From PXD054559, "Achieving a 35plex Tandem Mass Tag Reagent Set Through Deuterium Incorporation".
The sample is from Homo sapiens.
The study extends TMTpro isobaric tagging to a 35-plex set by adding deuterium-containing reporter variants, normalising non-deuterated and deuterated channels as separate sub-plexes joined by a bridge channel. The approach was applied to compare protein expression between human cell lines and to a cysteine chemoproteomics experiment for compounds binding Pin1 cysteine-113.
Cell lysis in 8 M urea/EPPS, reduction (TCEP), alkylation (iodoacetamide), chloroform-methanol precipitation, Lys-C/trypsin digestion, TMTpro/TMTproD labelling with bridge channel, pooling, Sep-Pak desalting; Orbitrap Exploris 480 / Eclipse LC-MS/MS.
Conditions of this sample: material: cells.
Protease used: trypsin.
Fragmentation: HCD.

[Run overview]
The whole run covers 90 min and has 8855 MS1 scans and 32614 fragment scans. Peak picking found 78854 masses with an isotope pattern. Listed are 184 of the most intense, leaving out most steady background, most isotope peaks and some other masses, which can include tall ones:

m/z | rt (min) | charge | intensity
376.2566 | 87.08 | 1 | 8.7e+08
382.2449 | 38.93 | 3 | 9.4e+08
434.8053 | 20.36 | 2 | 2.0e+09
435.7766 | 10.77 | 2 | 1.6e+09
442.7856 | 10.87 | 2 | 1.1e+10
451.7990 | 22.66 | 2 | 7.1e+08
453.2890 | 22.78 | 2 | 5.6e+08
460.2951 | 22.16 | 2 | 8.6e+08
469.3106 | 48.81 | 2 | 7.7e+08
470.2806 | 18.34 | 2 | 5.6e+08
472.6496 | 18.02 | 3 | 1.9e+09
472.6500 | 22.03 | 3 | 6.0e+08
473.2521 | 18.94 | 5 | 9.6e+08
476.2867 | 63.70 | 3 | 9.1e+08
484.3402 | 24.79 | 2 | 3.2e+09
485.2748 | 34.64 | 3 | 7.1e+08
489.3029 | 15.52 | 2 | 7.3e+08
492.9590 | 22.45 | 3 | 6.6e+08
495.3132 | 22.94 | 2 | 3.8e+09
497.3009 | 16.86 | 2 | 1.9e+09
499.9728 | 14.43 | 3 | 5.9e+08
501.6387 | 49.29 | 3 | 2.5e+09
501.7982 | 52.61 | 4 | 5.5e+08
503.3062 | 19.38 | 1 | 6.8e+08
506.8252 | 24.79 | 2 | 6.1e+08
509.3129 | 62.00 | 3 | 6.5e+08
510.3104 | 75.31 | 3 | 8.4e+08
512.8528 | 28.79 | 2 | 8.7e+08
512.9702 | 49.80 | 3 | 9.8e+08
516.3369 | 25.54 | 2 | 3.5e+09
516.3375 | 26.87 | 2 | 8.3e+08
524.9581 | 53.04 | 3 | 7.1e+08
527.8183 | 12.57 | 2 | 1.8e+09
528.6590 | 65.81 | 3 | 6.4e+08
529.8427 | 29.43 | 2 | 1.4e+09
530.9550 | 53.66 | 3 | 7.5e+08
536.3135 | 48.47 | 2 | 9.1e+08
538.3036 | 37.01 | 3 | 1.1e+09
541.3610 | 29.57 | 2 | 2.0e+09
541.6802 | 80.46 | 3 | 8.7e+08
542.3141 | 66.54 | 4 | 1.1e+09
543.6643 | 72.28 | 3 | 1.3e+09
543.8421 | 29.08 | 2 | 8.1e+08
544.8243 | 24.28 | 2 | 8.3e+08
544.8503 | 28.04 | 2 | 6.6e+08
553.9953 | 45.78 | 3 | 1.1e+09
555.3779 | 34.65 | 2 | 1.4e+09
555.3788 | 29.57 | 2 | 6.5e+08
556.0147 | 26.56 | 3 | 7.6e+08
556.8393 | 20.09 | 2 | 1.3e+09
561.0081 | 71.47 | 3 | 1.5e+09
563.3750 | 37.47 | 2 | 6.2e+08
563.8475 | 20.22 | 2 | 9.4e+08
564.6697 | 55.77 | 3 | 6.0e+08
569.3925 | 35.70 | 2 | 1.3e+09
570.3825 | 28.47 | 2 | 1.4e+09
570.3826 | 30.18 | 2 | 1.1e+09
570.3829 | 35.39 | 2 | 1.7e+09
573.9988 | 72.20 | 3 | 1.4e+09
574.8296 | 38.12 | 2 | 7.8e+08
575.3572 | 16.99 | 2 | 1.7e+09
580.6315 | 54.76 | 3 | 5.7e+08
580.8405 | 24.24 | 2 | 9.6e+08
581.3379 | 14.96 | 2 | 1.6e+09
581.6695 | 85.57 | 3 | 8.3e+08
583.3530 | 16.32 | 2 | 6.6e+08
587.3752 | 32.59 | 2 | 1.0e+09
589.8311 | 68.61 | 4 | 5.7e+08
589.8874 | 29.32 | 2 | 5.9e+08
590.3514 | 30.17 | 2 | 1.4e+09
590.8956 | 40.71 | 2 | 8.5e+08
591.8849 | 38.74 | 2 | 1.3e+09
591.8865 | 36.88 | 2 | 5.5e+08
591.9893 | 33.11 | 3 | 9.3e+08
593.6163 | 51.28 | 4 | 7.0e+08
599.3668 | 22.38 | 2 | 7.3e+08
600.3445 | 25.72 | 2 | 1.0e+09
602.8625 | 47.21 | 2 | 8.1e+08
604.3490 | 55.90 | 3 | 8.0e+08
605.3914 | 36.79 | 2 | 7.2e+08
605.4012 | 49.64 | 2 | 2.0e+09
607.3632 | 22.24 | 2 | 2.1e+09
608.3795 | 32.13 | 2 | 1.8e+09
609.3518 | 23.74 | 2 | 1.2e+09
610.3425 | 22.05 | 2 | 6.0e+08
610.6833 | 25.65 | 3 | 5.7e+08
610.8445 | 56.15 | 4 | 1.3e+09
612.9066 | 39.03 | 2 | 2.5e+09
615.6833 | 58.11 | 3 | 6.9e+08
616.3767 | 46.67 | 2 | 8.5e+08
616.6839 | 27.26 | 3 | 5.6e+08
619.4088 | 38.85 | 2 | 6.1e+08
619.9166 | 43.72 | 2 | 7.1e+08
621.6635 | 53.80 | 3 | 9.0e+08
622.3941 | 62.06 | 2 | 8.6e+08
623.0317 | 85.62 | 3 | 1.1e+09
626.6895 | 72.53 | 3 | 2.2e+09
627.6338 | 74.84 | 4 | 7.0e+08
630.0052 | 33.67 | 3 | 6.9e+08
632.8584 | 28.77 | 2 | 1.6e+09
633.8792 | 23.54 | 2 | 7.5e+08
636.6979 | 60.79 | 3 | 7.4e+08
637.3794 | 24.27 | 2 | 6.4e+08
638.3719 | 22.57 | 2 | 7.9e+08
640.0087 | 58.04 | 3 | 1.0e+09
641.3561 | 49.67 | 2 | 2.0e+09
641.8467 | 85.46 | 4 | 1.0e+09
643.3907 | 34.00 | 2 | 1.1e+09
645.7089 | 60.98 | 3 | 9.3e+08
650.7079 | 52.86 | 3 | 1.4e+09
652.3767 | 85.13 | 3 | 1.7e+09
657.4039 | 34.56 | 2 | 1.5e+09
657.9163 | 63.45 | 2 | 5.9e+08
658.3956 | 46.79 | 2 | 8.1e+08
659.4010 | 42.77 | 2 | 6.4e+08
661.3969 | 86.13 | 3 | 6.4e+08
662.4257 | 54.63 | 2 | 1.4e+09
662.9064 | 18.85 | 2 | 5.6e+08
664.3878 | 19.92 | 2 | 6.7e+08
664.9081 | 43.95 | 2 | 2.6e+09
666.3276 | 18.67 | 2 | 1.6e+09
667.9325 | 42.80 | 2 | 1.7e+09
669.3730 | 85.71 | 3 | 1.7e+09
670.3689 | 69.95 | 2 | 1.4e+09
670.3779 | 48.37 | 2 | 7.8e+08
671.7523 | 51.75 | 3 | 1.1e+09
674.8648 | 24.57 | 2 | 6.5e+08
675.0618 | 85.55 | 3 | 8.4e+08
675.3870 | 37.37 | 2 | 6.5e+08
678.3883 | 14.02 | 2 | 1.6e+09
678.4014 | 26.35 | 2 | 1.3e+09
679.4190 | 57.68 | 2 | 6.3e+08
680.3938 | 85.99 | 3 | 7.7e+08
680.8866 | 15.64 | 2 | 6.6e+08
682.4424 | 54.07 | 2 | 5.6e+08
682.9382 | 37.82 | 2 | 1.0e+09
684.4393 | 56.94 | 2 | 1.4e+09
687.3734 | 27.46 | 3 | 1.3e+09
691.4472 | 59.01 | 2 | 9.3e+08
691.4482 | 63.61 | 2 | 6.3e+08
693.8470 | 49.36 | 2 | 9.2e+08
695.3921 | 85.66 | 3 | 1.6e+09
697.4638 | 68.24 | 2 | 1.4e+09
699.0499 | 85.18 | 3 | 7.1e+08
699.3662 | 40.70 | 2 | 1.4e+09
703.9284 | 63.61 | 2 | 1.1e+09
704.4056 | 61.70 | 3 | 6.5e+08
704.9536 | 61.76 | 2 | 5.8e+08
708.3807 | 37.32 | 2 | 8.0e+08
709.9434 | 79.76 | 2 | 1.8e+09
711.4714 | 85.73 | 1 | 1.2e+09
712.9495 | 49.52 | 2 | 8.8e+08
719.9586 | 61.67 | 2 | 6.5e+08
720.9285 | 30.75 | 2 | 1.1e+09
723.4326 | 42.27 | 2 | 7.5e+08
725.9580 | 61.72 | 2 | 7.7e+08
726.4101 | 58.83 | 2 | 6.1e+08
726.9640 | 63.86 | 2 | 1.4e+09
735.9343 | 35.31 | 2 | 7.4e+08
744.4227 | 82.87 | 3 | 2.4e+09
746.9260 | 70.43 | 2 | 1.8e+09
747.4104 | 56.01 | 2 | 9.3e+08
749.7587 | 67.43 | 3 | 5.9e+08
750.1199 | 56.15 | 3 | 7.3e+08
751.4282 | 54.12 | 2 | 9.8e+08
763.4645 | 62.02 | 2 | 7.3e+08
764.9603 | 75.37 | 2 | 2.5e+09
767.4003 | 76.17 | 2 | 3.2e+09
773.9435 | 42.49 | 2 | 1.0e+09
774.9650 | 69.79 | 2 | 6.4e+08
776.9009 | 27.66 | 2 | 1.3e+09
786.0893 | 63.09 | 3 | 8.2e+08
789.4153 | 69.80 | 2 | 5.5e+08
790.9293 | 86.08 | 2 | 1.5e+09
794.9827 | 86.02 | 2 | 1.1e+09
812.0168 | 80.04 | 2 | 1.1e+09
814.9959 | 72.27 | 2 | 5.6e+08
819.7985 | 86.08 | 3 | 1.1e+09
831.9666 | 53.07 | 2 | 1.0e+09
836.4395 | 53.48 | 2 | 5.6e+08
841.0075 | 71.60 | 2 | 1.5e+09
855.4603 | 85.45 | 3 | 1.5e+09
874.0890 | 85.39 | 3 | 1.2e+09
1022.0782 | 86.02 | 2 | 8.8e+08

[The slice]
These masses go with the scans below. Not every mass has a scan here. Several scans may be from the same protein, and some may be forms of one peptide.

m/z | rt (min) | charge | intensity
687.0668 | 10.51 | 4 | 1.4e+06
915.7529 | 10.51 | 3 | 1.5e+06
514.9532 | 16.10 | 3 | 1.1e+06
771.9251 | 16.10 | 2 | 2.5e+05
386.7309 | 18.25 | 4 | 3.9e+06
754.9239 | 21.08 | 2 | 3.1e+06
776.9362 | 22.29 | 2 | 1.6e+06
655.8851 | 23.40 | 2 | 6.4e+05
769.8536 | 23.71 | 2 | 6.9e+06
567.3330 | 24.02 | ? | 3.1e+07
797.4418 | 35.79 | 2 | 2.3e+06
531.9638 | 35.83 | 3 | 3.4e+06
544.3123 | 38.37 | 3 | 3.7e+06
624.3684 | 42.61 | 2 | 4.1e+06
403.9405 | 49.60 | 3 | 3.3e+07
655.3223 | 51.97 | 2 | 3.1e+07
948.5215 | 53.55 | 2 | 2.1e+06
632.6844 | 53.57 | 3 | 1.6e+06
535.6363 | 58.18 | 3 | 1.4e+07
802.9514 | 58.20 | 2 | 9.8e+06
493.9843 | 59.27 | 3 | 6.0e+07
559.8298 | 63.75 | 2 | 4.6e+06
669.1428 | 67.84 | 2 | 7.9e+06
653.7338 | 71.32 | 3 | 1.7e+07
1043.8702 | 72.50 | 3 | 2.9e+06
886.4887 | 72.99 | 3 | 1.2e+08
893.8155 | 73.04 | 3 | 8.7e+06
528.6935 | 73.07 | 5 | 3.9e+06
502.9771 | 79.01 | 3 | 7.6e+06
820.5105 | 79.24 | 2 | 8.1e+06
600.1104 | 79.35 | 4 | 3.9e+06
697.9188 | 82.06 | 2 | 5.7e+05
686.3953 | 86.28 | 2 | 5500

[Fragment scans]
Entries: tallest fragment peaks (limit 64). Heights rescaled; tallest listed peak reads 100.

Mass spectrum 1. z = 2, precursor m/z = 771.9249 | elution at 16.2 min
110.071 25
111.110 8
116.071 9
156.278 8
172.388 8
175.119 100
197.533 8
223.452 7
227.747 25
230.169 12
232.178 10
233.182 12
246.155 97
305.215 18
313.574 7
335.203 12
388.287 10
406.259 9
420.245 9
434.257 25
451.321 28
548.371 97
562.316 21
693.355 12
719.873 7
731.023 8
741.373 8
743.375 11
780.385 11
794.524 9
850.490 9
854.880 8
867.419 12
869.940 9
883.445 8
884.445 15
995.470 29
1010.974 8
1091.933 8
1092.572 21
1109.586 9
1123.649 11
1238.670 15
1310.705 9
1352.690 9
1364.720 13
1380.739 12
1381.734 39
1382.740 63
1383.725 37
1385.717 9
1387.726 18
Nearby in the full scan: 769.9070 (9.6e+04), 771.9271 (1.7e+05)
Fragment annotation:
  451.321 y1 +K[+304.2071]
  548.371 y2 +P
  850.490 y5 +SSQ
  1109.586 y7 +QM
  434.257 b1 +[+304.2071]-E
  562.316 b2 +Q
  693.355 b3 +M
  780.385 b4 +S
  867.419 b5 +S
  995.470 b6 +Q
  1092.572 y7-NH3
  406.259 a1
  305.215 tag ion
Match: [+304.2071]-EQMSSQPK[+304.2071]
Conf.: secure

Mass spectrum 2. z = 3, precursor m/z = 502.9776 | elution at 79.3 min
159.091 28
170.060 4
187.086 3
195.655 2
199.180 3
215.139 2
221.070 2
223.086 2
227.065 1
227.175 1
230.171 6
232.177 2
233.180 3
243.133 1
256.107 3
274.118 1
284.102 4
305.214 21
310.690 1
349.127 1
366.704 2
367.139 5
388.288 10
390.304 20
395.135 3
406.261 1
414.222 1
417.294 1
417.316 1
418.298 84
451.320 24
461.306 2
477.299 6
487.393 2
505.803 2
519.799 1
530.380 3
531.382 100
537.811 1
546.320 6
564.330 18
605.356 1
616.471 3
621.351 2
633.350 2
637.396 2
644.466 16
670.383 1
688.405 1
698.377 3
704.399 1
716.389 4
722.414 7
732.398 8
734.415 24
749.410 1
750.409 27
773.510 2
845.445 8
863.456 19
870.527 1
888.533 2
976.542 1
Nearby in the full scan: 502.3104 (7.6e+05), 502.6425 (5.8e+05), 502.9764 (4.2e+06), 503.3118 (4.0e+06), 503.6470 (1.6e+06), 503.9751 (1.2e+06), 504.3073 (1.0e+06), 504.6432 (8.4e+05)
Fragment annotation:
  451.320 y1 +K[+304.2071]
  637.396 y2 +W
  734.415 y3 +D[-18.0106]
  863.456 y4 +E
  976.542 y5 +I
  418.298 b1 +[+304.2071]-I
  531.382 b2 +L
  644.466 b3 +I
  773.510 b4 +E
  870.527 b5 +D[-18.0106]
  310.690 y2-NH3++
  845.445 y4-H2O
  390.304 a1
  616.471 a3
  199.180 int. LI-CO
  215.139 int. IE-CO
  227.065 int. ED[-18.0106]
  227.175 int. LI
  243.133 int. IE
  256.107 int. D[-18.0106]W-CO
  284.102 int. D[-18.0106]W
  159.091 Imm-W
  305.214 tag ion
Match: [+304.2071]-ILIED[-18.0106]WK[+304.2071]
Conf.: probable

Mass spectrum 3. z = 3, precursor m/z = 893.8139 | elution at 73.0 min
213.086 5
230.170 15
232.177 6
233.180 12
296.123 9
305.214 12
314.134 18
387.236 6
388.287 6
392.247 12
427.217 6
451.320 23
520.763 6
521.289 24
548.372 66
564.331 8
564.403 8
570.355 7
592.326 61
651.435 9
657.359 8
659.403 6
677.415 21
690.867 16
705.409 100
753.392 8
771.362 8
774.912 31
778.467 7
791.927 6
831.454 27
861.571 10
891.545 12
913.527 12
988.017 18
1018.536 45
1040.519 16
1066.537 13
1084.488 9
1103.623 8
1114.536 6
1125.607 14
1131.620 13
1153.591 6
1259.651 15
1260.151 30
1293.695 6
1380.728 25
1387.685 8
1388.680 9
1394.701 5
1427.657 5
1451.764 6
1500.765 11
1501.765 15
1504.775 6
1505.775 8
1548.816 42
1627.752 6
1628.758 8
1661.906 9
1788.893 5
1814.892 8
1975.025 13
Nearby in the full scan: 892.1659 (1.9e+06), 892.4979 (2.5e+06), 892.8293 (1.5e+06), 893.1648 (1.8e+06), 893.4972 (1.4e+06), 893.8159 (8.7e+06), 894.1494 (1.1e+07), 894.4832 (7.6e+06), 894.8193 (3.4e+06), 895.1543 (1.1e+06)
Fragment annotation:
  451.320 y1 +K[+304.2071]
  548.372 y2 +P
  677.415 y3 +E
  778.467 y4 +T
  891.545 y5 +L
  1125.607 y7 +PD[+21.9819]
  1380.728 y10 +PSA
  690.867 y10++
  1451.764 y11 +A
  1548.816 y12 +P
  774.912 y12++
  1661.906 y13 +L
  831.454 y13++
  1975.025 y16 +PTD
  988.017 y16++
  392.247 b1 +[+304.2071]-S
  521.289 b2 +E
  592.326 b3 +A
  705.409 b4 +L
  1018.536 b7 +PTD
  1131.620 b8 +L
  1788.893 b15
  659.403 y3-H2O
  564.331 a3
  1103.623 a8
  296.123 int. PTD-H2O
  314.134 int. PTD
  427.217 int. LPTD
  305.214 tag ion
Match: [+304.2071]-SEALPTDLPAPSAPDLTEPK[+304.2071], carrying a sodium ion in place of a proton (+21.982 Da) at an undetermined site
Conf.: probable

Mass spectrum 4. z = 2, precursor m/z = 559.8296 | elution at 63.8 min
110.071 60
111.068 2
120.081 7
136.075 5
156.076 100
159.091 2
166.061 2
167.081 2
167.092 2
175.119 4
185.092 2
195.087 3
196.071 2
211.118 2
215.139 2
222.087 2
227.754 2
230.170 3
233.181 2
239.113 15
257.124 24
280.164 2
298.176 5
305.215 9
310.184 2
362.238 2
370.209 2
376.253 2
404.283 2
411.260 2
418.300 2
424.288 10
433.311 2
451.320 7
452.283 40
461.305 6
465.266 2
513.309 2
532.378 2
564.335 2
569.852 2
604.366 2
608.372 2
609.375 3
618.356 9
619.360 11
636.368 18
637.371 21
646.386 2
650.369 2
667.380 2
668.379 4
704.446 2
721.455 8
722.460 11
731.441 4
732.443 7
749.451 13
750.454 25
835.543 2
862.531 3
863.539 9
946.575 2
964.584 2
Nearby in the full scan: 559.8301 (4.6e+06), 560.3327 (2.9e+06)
Fragment annotation:
  156.076 y1 +H
  257.124 y2 +T
  370.209 y3 +L
  667.380 y6 +PSL
  452.283 b1 +[+304.2071]-F
  636.368 b3 +PS
  749.451 b4 +L
  862.531 b5 +L
  239.113 y2-H2O
  618.356 b3-H2O
  731.441 b4-H2O
  424.288 a1
  608.372 a3
  721.455 a4
  167.081 int. PS-H2O
  185.092 int. PS
  215.139 int. LT
  280.164 int. PSL-H2O
  298.176 int. PSL
  411.260 int. PSLL
  110.071 Imm-H
  120.081 Imm-F
  305.215 tag ion
Match: [+304.2071]-FPSLLTH
Conf.: probable

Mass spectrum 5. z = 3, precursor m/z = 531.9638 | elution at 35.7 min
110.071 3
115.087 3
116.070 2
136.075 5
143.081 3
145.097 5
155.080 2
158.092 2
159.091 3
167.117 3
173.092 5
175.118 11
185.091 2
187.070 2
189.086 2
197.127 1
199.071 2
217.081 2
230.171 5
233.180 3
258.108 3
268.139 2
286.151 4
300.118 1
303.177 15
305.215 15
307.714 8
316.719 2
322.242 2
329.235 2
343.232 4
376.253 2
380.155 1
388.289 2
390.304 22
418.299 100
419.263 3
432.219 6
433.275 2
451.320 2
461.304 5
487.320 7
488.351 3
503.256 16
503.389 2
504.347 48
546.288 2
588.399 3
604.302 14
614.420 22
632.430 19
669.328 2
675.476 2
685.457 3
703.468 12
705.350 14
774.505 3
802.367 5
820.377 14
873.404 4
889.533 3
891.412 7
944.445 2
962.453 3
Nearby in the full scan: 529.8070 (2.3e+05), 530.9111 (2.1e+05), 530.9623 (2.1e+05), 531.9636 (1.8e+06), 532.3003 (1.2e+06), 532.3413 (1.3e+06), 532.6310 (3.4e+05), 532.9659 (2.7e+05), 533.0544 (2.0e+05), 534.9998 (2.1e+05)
Fragment annotation:
  175.118 y1 +R
  303.177 y2 +Q
  432.219 y3 +E
  503.256 y4 +A
  604.302 y5 +T
  705.350 y6 +T
  820.377 y7 +D
  891.412 y8 +A
  962.453 y9 +A
  418.299 b1 +[+304.2071]-L
  632.430 b3 +IT
  703.468 b4 +A
  774.505 b5 +A
  889.533 b6 +D
  158.092 y1-NH3
  286.151 y2-NH3
  802.367 y7-H2O
  873.404 y8-H2O
  944.445 y9-H2O
  614.420 b3-H2O
  685.457 b4-H2O
  390.304 a1
  503.389 a2
  115.087 int. AA-CO
  143.081 int. AA
  145.097 int. TA-CO
  155.080 int. TA-H2O
  173.092 int. TA
  187.070 int. AD
  189.086 int. DT-CO
  199.071 int. DT-H2O
  217.081 int. DT
  258.108 int. EQ
  305.215 tag ion
Match: [+304.2071]-LITAADTTAEQR
Conf.: secure

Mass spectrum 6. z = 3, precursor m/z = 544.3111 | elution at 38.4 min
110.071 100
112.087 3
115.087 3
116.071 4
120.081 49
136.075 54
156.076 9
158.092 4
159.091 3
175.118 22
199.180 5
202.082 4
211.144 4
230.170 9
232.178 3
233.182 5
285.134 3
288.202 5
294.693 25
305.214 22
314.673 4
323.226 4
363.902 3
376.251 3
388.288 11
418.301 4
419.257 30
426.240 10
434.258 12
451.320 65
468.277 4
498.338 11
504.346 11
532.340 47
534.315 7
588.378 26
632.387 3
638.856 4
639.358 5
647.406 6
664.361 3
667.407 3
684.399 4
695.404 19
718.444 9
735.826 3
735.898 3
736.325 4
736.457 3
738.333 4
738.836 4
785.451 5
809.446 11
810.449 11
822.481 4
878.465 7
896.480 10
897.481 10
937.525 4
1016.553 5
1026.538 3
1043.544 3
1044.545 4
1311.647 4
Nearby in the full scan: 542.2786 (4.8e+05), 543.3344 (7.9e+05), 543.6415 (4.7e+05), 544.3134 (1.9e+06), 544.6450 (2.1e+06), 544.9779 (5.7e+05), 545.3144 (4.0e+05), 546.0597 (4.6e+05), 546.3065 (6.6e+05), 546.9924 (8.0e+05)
Fragment annotation:
  451.320 y1 +K[+304.2071]
  588.378 y2 +H
  294.693 y2++
  822.481 y4 +SF
  419.257 b1 +[+304.2071]-N
  532.340 b2 +I
  695.404 b3 +Y
  809.446 b4 +N
  896.480 b5 +S
  1043.544 b6 +F
  878.465 b5-H2O
  504.346 a2
  667.407 a3
  202.082 int. NS
  285.134 int. FH
  110.071 Imm-H
  120.081 Imm-F
  136.075 Imm-Y
  305.214 tag ion
  810.449 b4 iso1
  897.481 b5 iso1
Match: [+304.2071]-NIYNSFHK[+304.2071]
Conf.: secure

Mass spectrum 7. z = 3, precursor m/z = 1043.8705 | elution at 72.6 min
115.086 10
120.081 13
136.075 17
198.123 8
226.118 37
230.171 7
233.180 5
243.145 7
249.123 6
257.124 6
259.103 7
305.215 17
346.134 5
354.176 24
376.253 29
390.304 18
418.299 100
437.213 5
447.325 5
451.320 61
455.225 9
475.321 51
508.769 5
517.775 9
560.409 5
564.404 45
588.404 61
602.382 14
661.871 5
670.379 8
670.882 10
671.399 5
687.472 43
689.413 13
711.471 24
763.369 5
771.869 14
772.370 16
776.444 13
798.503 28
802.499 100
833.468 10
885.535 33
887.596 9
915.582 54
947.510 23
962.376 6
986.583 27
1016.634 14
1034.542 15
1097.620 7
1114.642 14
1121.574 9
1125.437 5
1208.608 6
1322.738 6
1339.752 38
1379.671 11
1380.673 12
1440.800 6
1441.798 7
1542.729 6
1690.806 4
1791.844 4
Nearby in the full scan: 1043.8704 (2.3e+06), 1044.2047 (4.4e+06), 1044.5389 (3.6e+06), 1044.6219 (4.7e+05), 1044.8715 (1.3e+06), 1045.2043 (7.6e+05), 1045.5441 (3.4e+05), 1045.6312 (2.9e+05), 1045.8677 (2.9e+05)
Fragment annotation:
  451.320 y1 +K[+304.2071]
  564.404 y2 +L
  711.471 y3 +F
  798.503 y4 +S
  885.535 y5 +S
  986.583 y6 +T
  1114.642 y7 +Q
  1339.752 y9 +PQ
  670.379 y9++
  1440.800 y10 +T
  418.299 b1 +[+304.2071]-L
  602.382 b3 +PS
  689.413 b4 +S
  776.444 b5 +S
  833.468 b6 +G
  947.510 b7 +N
  1034.542 b8 +S
  1121.574 b9 +S
  1208.608 b10 +S
  1379.671 b12 +GN
  1542.729 b13 +Y
  1097.620 y7-NH3
  661.871 y9-NH3++
  671.399 b4-H2O
  390.304 a1
  198.123 int. PQ-CO
  226.118 int. PQ
  249.123 int. FT
  257.124 int. QQ
  259.103 int. SGN
  346.134 int. SSGN
  354.176 int. PQQ
  455.225 int. TPQQ
  120.081 Imm-F
  136.075 Imm-Y
  305.215 tag ion
  670.882 y9++ iso1
  1380.673 b12 iso1
  1441.798 y10 iso1
Match: [+304.2071]-LPSSSGNSSSGNYFTPQQTSSFLK[+304.2071]
Conf.: secure

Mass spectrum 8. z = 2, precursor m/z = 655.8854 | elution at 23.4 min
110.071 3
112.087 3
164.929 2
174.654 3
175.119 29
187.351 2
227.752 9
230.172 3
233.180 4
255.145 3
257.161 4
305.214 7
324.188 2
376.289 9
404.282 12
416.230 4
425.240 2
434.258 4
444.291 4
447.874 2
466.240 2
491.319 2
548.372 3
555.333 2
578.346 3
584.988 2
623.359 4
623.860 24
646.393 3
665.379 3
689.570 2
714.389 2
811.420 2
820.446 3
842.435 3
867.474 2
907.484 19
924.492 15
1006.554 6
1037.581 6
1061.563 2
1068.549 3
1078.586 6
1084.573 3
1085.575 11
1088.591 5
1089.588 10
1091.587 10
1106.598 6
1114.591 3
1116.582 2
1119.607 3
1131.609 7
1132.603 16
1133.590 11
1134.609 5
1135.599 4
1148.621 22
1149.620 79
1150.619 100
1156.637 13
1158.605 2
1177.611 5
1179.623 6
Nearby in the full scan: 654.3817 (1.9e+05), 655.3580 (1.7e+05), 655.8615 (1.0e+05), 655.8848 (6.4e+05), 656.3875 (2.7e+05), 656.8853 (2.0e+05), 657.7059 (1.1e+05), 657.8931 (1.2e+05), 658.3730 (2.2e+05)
Fragment annotation:
  175.119 y1 +R
  444.291 y4 +GLV
  646.393 y6 +TT
  820.446 y8 +SS
  907.484 y9 +S
  404.282 b1 +[+304.2071]-V
  491.319 b2 +S
  578.346 b3 +S
  665.379 b4 +S
  867.474 b6 +TT
  924.492 b7 +G
  1037.581 b8 +L
  257.161 y2-NH3
  376.289 a1
  112.087 Imm-R-NH3
  305.214 tag ion
Match: [+304.2071]-VSSSTTGLVR
Conf.: secure

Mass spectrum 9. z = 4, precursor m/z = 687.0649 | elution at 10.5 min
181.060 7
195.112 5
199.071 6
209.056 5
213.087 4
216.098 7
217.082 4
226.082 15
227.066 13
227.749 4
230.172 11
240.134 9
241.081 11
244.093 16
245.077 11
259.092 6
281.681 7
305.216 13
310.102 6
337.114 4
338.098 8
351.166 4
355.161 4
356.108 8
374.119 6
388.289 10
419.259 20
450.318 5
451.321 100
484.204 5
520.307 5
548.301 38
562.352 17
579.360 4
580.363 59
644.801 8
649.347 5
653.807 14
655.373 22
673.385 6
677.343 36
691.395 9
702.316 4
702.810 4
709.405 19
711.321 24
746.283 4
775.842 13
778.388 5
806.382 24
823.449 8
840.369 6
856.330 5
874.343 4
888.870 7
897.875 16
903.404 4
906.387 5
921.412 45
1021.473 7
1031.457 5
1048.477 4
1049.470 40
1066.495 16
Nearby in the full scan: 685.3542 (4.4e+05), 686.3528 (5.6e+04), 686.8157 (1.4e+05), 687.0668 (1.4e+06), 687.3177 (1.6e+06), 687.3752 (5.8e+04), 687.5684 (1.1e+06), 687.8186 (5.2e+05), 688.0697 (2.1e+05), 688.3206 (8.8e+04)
Fragment annotation:
  451.321 y1 +K[+304.2071]
  580.363 y2 +E
  709.405 y3 +E
  823.449 y4 +N
  244.093 b2 +NE
  653.807 b8++
  711.321 b9++ +D
  775.842 b10++ +E
  840.369 b11++ +E
  897.875 b12++ +D
  562.352 y2-H2O
  281.681 y2-H2O++
  691.395 y3-H2O
  226.082 b2-H2O
  227.066 b2-NH3
  356.108 b3-NH3
  644.801 b8-H2O++
  702.316 b9-H2O++
  702.810 b9-NH3++
  888.870 b12-H2O++
  216.098 a2
  217.082 int. ED-CO
  241.081 int. EE-H2O
  245.077 int. ED
  259.092 int. EE
  374.119 int. EED
  305.216 tag ion
Match: NEEEDQK[+304.2071]EDEEDQNEEK[+304.2071]
Conf.: secure

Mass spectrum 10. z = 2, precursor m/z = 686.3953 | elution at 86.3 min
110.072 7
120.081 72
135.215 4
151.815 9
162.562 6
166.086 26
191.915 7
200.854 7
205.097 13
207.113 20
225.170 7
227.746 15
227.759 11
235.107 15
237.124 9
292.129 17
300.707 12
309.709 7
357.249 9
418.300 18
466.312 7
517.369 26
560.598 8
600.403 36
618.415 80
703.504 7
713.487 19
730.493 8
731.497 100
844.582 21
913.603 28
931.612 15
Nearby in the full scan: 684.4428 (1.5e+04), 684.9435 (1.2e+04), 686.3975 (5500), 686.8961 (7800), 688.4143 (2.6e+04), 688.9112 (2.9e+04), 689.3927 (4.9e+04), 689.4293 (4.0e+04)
Fragment annotation: -
Match: no reliable match

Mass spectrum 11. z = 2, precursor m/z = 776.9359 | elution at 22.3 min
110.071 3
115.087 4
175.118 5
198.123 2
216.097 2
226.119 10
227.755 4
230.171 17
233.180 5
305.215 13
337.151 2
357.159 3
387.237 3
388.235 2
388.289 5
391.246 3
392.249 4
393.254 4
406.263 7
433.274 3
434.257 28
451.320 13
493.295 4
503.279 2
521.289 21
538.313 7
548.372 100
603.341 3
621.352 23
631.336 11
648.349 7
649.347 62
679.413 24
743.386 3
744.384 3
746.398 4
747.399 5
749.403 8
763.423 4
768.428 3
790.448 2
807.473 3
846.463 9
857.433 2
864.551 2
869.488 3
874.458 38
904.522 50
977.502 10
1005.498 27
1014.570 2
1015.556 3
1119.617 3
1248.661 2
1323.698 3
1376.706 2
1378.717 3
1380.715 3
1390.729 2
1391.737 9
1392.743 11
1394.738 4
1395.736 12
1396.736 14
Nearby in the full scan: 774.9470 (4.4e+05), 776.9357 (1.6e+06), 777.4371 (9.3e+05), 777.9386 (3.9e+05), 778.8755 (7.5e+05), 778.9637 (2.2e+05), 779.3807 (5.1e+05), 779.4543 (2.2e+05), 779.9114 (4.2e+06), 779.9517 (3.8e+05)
Fragment annotation:
  451.320 y1 +K[+304.2071]
  548.372 y2 +P
  679.413 y3 +M
  807.473 y4 +Q
  904.522 y5 +P
  1119.617 y7 +SQ
  434.257 b1 +[+304.2071]-E
  521.289 b2 +S
  649.347 b3 +Q
  746.398 b4 +P
  874.458 b5 +Q
  1005.498 b6 +M
  790.448 y4-NH3
  1015.556 y6-NH3
  503.279 b2-H2O
  631.336 b3-H2O
  857.433 b5-NH3
  406.263 a1
  493.295 a2
  621.352 a3
  846.463 a5
  977.502 a6
  768.428 precursor-NH3++
  198.123 int. QP-CO
  216.097 int. SQ
  226.119 int. QP
  357.159 int. PQM
  305.215 tag ion
Match: [+304.2071]-ESQPQMPK[+304.2071]
Conf.: secure

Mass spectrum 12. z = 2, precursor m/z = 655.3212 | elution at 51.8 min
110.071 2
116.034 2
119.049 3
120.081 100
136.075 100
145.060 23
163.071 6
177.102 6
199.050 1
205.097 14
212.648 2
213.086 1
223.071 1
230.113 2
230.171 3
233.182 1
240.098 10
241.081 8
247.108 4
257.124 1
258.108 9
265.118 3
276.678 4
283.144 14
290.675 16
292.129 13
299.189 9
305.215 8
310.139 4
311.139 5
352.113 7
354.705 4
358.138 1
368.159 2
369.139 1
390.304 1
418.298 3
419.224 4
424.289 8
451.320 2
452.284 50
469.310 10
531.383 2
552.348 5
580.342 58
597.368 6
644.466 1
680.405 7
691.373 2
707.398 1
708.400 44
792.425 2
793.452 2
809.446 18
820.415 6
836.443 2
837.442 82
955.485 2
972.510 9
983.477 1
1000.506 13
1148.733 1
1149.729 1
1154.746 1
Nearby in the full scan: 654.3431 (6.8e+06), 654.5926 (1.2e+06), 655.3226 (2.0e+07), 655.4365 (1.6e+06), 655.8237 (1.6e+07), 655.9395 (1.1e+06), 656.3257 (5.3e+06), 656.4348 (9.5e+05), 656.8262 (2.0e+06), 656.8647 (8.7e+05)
Fragment annotation:
  163.071 y2 +GS
  310.139 y3 +F
  452.284 b1 +[+304.2071]-F
  580.342 b2 +Q
  708.400 b3 +Q
  837.442 b4 +E
  1000.506 b5 +Y
  145.060 y2-H2O
  292.129 y3-H2O
  691.373 b3-NH3
  820.415 b4-NH3
  983.477 b5-NH3
  424.289 a1
  552.348 a2
  680.405 a3
  809.446 a4
  972.510 a5
  177.102 int. FG-CO
  205.097 int. FG
  230.113 int. QE-CO
  240.098 int. QE-H2O
  257.124 int. QQ
  258.108 int. QE
  283.144 int. YF-CO
  311.139 int. YF
  368.159 int. YFG
  120.081 Imm-F
  136.075 Imm-Y
  305.215 tag ion
Match: [+304.2071]-FQQEYFGS
Conf.: secure

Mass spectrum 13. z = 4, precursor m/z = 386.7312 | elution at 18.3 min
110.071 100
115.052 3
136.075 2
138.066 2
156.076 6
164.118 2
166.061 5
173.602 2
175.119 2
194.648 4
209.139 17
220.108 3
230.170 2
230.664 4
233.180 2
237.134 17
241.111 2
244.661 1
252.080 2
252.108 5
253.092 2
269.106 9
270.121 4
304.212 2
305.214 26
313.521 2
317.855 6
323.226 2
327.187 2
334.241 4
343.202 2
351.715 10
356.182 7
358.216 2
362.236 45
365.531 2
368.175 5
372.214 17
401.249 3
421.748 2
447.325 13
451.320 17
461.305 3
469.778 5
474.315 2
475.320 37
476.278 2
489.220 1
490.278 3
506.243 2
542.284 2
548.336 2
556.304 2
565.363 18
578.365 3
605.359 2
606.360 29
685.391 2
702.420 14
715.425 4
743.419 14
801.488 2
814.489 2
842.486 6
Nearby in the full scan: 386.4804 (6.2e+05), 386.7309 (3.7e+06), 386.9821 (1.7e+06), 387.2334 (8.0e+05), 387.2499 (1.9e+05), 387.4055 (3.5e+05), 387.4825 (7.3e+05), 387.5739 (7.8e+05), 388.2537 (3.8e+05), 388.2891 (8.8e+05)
Fragment annotation:
  451.320 y1 +K[+304.2071]
  565.363 y2 +N
  702.420 y3 +H
  351.715 y3++
  801.488 y4 +V
  401.249 y4++
  469.778 y5++ +H
  313.521 y5+++
  362.236 b1 +[+304.2071]-G
  475.320 b2 +L
  606.360 b3 +M
  743.419 b4 +H
  372.214 b4++
  842.486 b5 +V
  421.748 b5++
  490.278 b6++ +H
  327.187 b6+++
  548.336 y2-NH3
  685.391 y3-NH3
  343.202 y3-NH3++
  334.241 a1
  447.325 a2
  578.365 a3
  715.425 a4
  814.489 a5
  209.139 int. HV-CO
  237.134 int. HV
  241.111 int. MH-CO
  252.108 int. HN
  269.106 int. MH
  368.175 int. MHV
  110.071 Imm-H
  305.214 tag ion
Match: [+304.2071]-GLMHVHNK[+304.2071]
Conf.: secure

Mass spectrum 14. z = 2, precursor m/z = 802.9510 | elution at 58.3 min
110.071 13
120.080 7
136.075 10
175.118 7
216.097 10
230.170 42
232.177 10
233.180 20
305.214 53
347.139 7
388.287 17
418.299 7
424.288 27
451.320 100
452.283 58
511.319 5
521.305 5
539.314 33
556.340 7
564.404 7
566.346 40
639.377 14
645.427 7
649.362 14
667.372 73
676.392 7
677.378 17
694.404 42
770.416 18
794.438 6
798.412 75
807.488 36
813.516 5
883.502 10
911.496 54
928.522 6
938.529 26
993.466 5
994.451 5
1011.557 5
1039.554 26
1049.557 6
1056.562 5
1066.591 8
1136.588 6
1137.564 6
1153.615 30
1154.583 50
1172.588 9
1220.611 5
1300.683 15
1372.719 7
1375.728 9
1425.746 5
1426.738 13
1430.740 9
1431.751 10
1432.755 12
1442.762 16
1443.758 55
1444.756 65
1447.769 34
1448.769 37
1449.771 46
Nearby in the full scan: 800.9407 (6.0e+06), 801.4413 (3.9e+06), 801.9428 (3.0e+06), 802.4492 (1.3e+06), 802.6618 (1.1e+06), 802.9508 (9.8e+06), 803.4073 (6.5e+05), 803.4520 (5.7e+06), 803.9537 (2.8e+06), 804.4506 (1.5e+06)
Fragment annotation:
  451.320 y1 +K[+304.2071]
  566.346 y2 +D
  694.404 y3 +Q
  807.488 y4 +L
  938.529 y5 +M
  1066.591 y6 +Q
  1153.615 y7 +S
  452.283 b1 +[+304.2071]-F
  539.314 b2 +S
  667.372 b3 +Q
  798.412 b4 +M
  911.496 b5 +L
  1039.554 b6 +Q
  1154.583 b7 +D
  676.392 y3-H2O
  677.378 y3-NH3
  1049.557 y6-NH3
  521.305 b2-H2O
  649.362 b3-H2O
  1137.564 b7-NH3
  424.288 a1
  511.319 a2
  639.377 a3
  770.416 a4
  883.502 a5
  1011.557 a6
  794.438 precursor-NH3++
  216.097 int. SQ
  347.139 int. SQM
  120.080 Imm-F
  305.214 tag ion
Match: [+304.2071]-FSQMLQDK[+304.2071]
Conf.: secure

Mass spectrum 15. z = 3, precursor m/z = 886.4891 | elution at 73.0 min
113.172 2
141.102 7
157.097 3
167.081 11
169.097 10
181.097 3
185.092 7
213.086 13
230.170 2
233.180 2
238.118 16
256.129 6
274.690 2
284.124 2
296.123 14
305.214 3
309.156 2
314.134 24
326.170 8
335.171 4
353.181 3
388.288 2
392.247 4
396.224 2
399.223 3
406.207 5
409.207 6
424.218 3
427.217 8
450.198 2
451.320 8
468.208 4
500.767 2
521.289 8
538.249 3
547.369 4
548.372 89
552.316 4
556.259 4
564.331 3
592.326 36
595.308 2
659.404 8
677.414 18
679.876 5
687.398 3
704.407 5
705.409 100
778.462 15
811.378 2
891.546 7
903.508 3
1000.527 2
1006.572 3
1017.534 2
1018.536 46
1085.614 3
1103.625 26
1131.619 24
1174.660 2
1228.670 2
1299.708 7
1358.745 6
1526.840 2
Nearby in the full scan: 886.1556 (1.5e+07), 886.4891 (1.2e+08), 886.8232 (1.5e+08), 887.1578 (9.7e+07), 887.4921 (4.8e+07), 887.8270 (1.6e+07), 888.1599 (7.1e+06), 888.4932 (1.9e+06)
Compared with scan 3, this peptide measures about 21.97 Da lighter. Shared peaks include scan 3's b4, b7, b8, y1, y2, y3, y4 and y5. Moved by the same mass, divided by the ion's charge: that scan's y7 to 1103.625, y10 to 1358.745, y10++ to 679.876, y12 to 1526.840.
Fragment annotation:
  451.320 y1 +K[+304.2071]
  548.372 y2 +P
  274.690 y2++
  677.414 y3 +E
  778.462 y4 +T
  891.546 y5 +L
  1006.572 y6 +D
  1103.625 y7 +P
  552.316 y7++
  1174.660 y8 +A
  1358.745 y10 +PS
  679.876 y10++
  1526.840 y12 +PA
  392.247 b1 +[+304.2071]-S
  521.289 b2 +E
  592.326 b3 +A
  705.409 b4 +L
  903.508 b6 +PT
  1018.536 b7 +D
  1131.619 b8 +L
  1228.670 b9 +P
  1299.708 b10 +A
  659.404 y3-H2O
  1085.614 y7-H2O
  687.398 b4-H2O
  1000.527 b7-H2O
  564.331 a3
  141.102 int. PA-CO
  157.097 int. PS-CO
  167.081 int. PS-H2O
  169.097 int. PA
  185.092 int. PS
  213.086 int. PD
  238.118 int. APS-H2O
  256.129 int. APS
  284.124 int. APD
  296.123 int. PTD-H2O
  314.134 int. PTD
  326.170 int. DLP
  353.181 int. PAPS
  424.218 int. PAPSA
  427.217 int. LPTD
  468.208 int. PSAPD
  556.259 int. PDLTE
  595.308 int. PTDLPA
  305.214 tag ion
Match: [+304.2071]-SEALPTDLPAPSAPDLTEPK[+304.2071]
Conf.: secure

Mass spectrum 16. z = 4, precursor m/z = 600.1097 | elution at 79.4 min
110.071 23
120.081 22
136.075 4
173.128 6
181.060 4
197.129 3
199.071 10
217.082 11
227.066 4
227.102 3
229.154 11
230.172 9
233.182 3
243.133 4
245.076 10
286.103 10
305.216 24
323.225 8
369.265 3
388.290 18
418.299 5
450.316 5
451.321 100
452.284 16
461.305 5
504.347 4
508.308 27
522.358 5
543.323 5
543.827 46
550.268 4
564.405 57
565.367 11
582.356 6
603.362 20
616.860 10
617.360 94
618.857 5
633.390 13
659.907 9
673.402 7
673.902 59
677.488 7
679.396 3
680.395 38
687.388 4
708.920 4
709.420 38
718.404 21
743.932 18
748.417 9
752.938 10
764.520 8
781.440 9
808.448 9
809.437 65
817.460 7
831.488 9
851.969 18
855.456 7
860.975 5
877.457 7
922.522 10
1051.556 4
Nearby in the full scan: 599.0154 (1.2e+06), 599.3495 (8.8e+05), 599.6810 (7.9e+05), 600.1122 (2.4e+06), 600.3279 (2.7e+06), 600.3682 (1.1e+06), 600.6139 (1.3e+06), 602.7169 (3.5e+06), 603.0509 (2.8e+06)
Fragment annotation:
  451.321 y1 +K[+304.2071]
  564.405 y2 +I
  677.488 y3 +L
  764.520 y4 +S
  369.265 b1++ +[+304.2071]-K[+304.2071]
  508.308 b3++ +YD
  543.827 b4++ +A
  617.360 b5++ +F
  673.902 b6++ +L
  709.420 b7++ +A
  752.938 b8++ +S
  817.460 b9++ +E
  860.975 b10++ +S
  743.932 b8-H2O++
  808.448 b9-H2O++
  851.969 b10-H2O++
  199.071 int. SE-H2O
  217.082 int. SE
  120.081 Imm-F
  136.075 Imm-Y
  305.216 tag ion
Match: [+304.2071]-K[+304.2071]YDAFLASESLIK[+304.2071]
Conf.: secure

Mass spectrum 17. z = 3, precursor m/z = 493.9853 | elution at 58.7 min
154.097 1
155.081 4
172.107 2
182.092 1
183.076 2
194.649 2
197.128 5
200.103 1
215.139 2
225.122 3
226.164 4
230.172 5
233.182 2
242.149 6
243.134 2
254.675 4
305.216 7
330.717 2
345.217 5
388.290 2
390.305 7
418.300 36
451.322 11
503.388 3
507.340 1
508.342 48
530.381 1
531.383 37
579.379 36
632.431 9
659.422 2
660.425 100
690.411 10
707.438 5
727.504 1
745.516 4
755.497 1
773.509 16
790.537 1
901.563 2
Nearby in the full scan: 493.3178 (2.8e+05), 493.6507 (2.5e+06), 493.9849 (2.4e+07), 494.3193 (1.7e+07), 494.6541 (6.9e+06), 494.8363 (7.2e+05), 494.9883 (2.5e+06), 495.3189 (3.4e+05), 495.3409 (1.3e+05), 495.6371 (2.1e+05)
Fragment annotation:
  451.322 y1 +K[+304.2071]
  226.164 y1++
  508.342 y2 +G
  254.675 y2++
  579.379 y3 +A
  707.438 y4 +Q
  418.300 b1 +[+304.2071]-L
  531.383 b2 +I
  660.425 b3 +E
  773.509 b4 +L
  901.563 b5 +Q
  690.411 y4-NH3
  755.497 b4-H2O
  390.305 a1
  503.388 a2
  632.431 a3
  745.516 a4
  172.107 int. QA-CO
  200.103 int. QA
  215.139 int. IE-CO
  225.122 int. IE-H2O
  242.149 int. LQ
  243.134 int. IE
  305.216 tag ion
Match: [+304.2071]-LIELQAGK[+304.2071]
Conf.: secure

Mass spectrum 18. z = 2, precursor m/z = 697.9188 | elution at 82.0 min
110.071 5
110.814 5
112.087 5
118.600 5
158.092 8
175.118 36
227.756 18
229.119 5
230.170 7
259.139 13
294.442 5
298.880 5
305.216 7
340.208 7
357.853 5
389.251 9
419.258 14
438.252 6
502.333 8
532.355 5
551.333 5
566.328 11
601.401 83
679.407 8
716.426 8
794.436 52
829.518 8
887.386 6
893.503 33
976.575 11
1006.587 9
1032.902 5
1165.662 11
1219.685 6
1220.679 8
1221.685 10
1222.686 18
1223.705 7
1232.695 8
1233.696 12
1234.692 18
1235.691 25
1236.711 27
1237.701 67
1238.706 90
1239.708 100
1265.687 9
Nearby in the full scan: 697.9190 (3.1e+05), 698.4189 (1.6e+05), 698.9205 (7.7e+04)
Fragment annotation:
  175.118 y1 +R
  389.251 y3 +IT
  502.333 y4 +I
  601.401 y5 +V
  716.426 y6 +D
  829.518 y7 +I
  976.575 y8 +F
  419.258 b1 +[+304.2071]-N
  566.328 b2 +F
  679.407 b3 +I
  794.436 b4 +D
  893.503 b5 +V
  1006.587 b6 +I
  158.092 y1-NH3
  259.139 y2-NH3
  112.087 Imm-R-NH3
  305.216 tag ion
Match: [+304.2071]-NFIDVIITR
Conf.: secure

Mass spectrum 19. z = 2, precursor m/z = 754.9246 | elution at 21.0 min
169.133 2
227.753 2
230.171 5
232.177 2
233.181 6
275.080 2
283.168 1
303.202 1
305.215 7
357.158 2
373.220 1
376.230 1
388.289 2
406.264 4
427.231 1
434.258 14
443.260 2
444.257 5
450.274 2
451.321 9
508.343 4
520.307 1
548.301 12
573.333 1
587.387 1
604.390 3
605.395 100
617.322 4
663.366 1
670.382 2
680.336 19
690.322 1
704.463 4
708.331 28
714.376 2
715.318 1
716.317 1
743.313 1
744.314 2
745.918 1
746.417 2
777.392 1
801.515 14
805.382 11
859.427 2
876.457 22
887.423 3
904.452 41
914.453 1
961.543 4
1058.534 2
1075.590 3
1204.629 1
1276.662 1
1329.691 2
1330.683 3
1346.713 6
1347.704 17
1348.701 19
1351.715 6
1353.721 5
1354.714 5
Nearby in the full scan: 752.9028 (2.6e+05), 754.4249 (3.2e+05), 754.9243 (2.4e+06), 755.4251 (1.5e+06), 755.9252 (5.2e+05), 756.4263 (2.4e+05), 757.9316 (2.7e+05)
Fragment annotation:
  451.321 y1 +K[+304.2071]
  508.343 y2 +G
  605.395 y3 +P
  704.463 y4 +V
  801.515 y5 +P
  961.543 y6 +C[+57.0215]
  1075.590 y7 +N
  434.258 b1 +[+304.2071]-E
  548.301 b2 +N
  708.331 b3 +C[+57.0215]
  805.382 b4 +P
  904.452 b5 +V
  1058.534 b7 +PG
  587.387 y3-H2O
  690.322 b3-H2O
  887.423 b5-NH3
  406.264 a1
  520.307 a2
  680.336 a3
  777.392 a4
  876.457 a5
  745.918 precursor-H2O++
  746.417 precursor-NH3++
  275.080 int. NC[+57.0215]
  357.158 int. C[+57.0215]PV
  305.215 tag ion
Match: [+304.2071]-ENC[+57.0215]PVPGK[+304.2071]
Conf.: secure

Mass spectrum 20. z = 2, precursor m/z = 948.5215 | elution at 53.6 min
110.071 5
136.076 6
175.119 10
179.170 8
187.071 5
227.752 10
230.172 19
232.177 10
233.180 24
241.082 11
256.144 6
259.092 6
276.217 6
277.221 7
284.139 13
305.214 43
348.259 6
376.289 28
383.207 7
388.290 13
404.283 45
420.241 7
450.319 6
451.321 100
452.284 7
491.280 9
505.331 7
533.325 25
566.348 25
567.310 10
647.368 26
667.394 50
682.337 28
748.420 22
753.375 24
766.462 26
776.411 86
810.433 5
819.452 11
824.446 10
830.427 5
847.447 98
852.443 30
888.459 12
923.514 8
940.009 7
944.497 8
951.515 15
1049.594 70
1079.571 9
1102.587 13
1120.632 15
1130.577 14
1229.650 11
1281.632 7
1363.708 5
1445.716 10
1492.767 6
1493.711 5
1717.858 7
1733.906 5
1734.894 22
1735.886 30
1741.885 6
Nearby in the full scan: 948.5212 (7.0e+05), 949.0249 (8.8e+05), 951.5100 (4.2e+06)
Fragment annotation:
  451.321 y1 +K[+304.2071]
  566.348 y2 +D
  667.394 y3 +T
  766.462 y4 +V
  1049.594 y6 +PW
  1120.632 y7 +A
  1363.708 y9 +NE
  1492.767 y10 +E
  404.283 b1 +[+304.2071]-V
  533.325 b2 +E
  647.368 b3 +N
  776.411 b4 +E
  847.447 b5 +A
  944.497 b6 +P
  1130.577 b7 +W
  1229.650 b8 +V
  1445.716 b10 +TD
  830.427 b5-NH3
  376.289 a1
  505.331 a2
  748.420 a4
  819.452 a5
  1102.587 a7
  940.009 precursor-NH3++
  256.144 int. PW-CO
  284.139 int. PW
  383.207 int. PWV
  305.214 tag ion
Match: [+304.2071]-VENEAPWVTDK[+304.2071]
Conf.: secure

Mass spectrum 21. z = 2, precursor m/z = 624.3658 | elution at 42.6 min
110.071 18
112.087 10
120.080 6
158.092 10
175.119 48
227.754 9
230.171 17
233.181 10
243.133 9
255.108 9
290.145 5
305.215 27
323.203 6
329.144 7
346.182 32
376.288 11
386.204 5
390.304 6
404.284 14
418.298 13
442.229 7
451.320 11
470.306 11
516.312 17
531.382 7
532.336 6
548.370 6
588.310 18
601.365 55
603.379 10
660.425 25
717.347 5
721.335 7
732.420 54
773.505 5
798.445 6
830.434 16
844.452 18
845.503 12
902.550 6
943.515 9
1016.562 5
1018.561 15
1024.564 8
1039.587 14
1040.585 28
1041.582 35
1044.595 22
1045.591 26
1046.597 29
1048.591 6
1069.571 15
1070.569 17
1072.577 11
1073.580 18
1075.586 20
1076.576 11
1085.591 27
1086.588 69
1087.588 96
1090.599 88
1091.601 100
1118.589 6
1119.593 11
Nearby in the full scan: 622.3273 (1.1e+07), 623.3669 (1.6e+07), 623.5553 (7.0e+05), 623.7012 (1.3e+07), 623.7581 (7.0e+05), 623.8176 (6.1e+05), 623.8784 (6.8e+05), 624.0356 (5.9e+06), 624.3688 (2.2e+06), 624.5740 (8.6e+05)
Fragment annotation:
  175.119 y1 +R
  346.182 y3 +GN
  588.310 y5 +IE
  717.347 y6 +E
  830.434 y7 +I
  418.298 b1 +[+304.2071]-I
  531.382 b2 +I
  660.425 b3 +E
  773.505 b4 +I
  902.550 b5 +E
  158.092 y1-NH3
  390.304 a1
  112.087 Imm-R-NH3
  305.215 tag ion
Match: [+304.2071]-IIEIEGNR
Conf.: secure

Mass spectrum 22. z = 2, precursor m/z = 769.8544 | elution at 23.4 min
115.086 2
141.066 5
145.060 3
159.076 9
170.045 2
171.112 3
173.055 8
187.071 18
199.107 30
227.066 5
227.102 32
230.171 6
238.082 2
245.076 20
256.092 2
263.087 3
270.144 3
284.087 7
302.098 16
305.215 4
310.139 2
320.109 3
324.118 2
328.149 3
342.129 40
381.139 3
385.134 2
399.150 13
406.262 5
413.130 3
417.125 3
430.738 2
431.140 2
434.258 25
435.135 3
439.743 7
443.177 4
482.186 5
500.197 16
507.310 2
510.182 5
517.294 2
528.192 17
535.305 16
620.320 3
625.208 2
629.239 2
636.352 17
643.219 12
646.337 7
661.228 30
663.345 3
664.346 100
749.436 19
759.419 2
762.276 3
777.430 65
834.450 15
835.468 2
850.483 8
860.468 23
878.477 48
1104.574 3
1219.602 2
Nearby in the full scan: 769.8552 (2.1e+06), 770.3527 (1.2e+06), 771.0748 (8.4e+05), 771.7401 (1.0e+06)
Fragment annotation:
  263.087 y2 +ED
  320.109 y3 +G
  435.135 y4 +D
  661.228 y6 +PE
  762.276 y7 +T
  434.258 b1 +[+304.2071]-E
  535.305 b2 +T
  664.346 b3 +E
  777.430 b4 +I
  878.477 b5 +T
  1104.574 b7 +PE
  1219.602 b8 +D
  245.076 y2-H2O
  302.098 y3-H2O
  417.125 y4-H2O
  643.219 y6-H2O
  517.294 b2-H2O
  646.337 b3-H2O
  759.419 b4-H2O
  860.468 b5-H2O
  406.262 a1
  507.310 a2
  636.352 a3
  749.436 a4
  850.483 a5
  145.060 int. DG-CO
  159.076 int. GE-CO
  171.112 int. TP-CO
  173.055 int. DG
  187.071 int. GE
  199.107 int. TP
  227.102 int. PE
  310.139 int. TPE-H2O
  324.118 int. PED-H2O
  328.149 int. TPE
  342.129 int. PED
  399.150 int. PEDG
  431.140 int. EDGE
  443.177 int. TPED
  528.192 int. PEDGE
  305.215 tag ion
Match: [+304.2071]-ETEITPEDGED
Conf.: secure

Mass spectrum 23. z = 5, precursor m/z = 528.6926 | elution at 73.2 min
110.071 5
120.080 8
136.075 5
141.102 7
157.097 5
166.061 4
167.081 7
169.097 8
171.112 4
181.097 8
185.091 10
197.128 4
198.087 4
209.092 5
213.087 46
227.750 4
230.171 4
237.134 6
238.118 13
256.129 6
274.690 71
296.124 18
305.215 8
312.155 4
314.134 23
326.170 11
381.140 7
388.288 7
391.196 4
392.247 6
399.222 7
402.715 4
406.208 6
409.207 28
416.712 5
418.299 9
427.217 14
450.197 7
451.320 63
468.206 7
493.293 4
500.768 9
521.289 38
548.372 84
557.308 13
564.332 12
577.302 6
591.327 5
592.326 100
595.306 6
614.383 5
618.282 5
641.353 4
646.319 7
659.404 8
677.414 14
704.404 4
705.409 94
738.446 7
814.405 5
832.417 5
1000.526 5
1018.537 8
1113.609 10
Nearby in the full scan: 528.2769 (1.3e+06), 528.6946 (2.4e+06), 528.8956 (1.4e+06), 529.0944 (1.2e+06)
Fragment annotation:
  451.320 y1 +K[+304.2071]
  548.372 y2 +P
  274.690 y2++
  677.414 y3 +E
  392.247 b1 +[+304.2071]-S
  521.289 b2 +E
  592.326 b3 +A
  705.409 b4 +L
  1000.526 b7 +PT[-18.0106]D
  1113.609 b8 +L
  659.404 y3-H2O
  493.293 a2
  564.332 a3
  141.102 int. PA-CO
  157.097 int. PS-CO
  167.081 int. PS-H2O
  169.097 int. PA
  181.097 int. PT[-18.0106]
  185.091 int. PS
  213.087 int. PD
  238.118 int. APS-H2O
  256.129 int. APS
  296.124 int. PT[-18.0106]D
  312.155 int. T[-18.0106]DL
  326.170 int. DLP
  409.207 int. LPT[-18.0106]D
  427.217 int. PDLT
  468.206 int. PSAPD
  305.215 tag ion
Match: [+304.2071]-SEALPT[-18.0106]DLPAPSAPDLTEPK[+304.2071]
Conf.: outside chance
Competing matches: [+304.2071]-SEALPTD[-18.0106]LPAPSAPDLTEPK[+304.2071] (outside chance)

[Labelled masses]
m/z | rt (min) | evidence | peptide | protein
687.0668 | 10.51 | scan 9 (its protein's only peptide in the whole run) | NEEEDQK[+304.2071]EDEEDQNEEK[+304.2071] | HMGN5 (rests on one peptide)
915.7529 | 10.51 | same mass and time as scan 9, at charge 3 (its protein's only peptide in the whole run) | NEEEDQK[+304.2071]EDEEDQNEEK[+304.2071] | HMGN5 (rests on one peptide)
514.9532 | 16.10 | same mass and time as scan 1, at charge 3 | [+304.2071]-EQMSSQPK[+304.2071] | CIAPIN1
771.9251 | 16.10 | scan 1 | [+304.2071]-EQMSSQPK[+304.2071] | CIAPIN1
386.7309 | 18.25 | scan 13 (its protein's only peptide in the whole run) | [+304.2071]-GLMHVHNK[+304.2071] | GNPDA2 (rests on one peptide)
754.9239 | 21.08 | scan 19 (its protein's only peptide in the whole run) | [+304.2071]-ENC[+57.0215]PVPGK[+304.2071] | TK1 (rests on one peptide)
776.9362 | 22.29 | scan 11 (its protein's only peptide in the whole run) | [+304.2071]-ESQPQMPK[+304.2071] | TRIM24 (rests on one peptide)
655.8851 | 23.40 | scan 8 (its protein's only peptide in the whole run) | [+304.2071]-VSSSTTGLVR | CABIN1 (rests on one peptide)
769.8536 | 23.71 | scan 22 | [+304.2071]-ETEITPEDGED | EPB41L3
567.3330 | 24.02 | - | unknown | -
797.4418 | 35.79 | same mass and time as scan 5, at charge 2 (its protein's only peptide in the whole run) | [+304.2071]-LITAADTTAEQR | DMAP1 (rests on one peptide)
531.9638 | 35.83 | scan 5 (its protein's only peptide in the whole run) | [+304.2071]-LITAADTTAEQR | DMAP1 (rests on one peptide)
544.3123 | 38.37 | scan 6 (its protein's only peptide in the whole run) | [+304.2071]-NIYNSFHK[+304.2071] | SNX8 (rests on one peptide)
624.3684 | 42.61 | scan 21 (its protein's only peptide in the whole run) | [+304.2071]-IIEIEGNR | BFSP1 (rests on one peptide)
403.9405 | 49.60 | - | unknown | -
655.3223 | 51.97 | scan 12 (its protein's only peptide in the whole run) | [+304.2071]-FQQEYFGS | RPS19BP1 (rests on one peptide)
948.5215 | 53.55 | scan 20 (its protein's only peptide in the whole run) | [+304.2071]-VENEAPWVTDK[+304.2071] | ABCC2 (rests on one peptide)
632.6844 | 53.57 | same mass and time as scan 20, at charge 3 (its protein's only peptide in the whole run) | [+304.2071]-VENEAPWVTDK[+304.2071] | ABCC2 (rests on one peptide)
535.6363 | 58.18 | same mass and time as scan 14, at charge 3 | [+304.2071]-FSQMLQDK[+304.2071] | CCDC86
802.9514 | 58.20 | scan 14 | [+304.2071]-FSQMLQDK[+304.2071] | CCDC86
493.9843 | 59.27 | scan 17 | [+304.2071]-LIELQAGK[+304.2071] | PRKCSH
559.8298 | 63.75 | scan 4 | [+304.2071]-FPSLLTH | RPL10A
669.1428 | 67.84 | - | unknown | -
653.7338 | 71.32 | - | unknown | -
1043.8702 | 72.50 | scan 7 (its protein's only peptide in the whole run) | [+304.2071]-LPSSSGNSSSGNYFTPQQTSSFLK[+304.2071] | SUPT20H (rests on one peptide)
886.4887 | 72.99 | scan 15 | [+304.2071]-SEALPTDLPAPSAPDLTEPK[+304.2071] | PRKCSH
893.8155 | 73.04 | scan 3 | [+304.2071]-SEALPTDLPAPSAPDLTEPK[+304.2071] + a sodium ion in place of a proton (+21.982 Da) (site open) | PRKCSH
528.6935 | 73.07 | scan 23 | [+304.2071]-SEALPT[-18.0106]DLPAPSAPDLTEPK[+304.2071] (only a guess) | PRKCSH, if the peptide is right
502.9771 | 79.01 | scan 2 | [+304.2071]-ILIED[-18.0106]WK[+304.2071] | PRKCSH
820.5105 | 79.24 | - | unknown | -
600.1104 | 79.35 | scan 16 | [+304.2071]-K[+304.2071]YDAFLASESLIK[+304.2071] | RPL10A
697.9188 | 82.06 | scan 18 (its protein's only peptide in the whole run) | [+304.2071]-NFIDVIITR | NCOR1 (rests on one peptide)
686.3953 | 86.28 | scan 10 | unknown | -

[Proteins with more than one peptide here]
- Scans 2, 3, 15 and 17: 3 peptides of Glucosidase 2 subunit beta (PRKCSH, P14314). These scans cover residues 143-149, 159-166 and 282-301 of its 528 residues. Scan 23 may belong here too.
- Scans 4 and 16: 2 peptides of Large ribosomal subunit protein uL1 (RPL10A, P62906). These scans cover residues 106-118 and 134-140 of its 217 residues.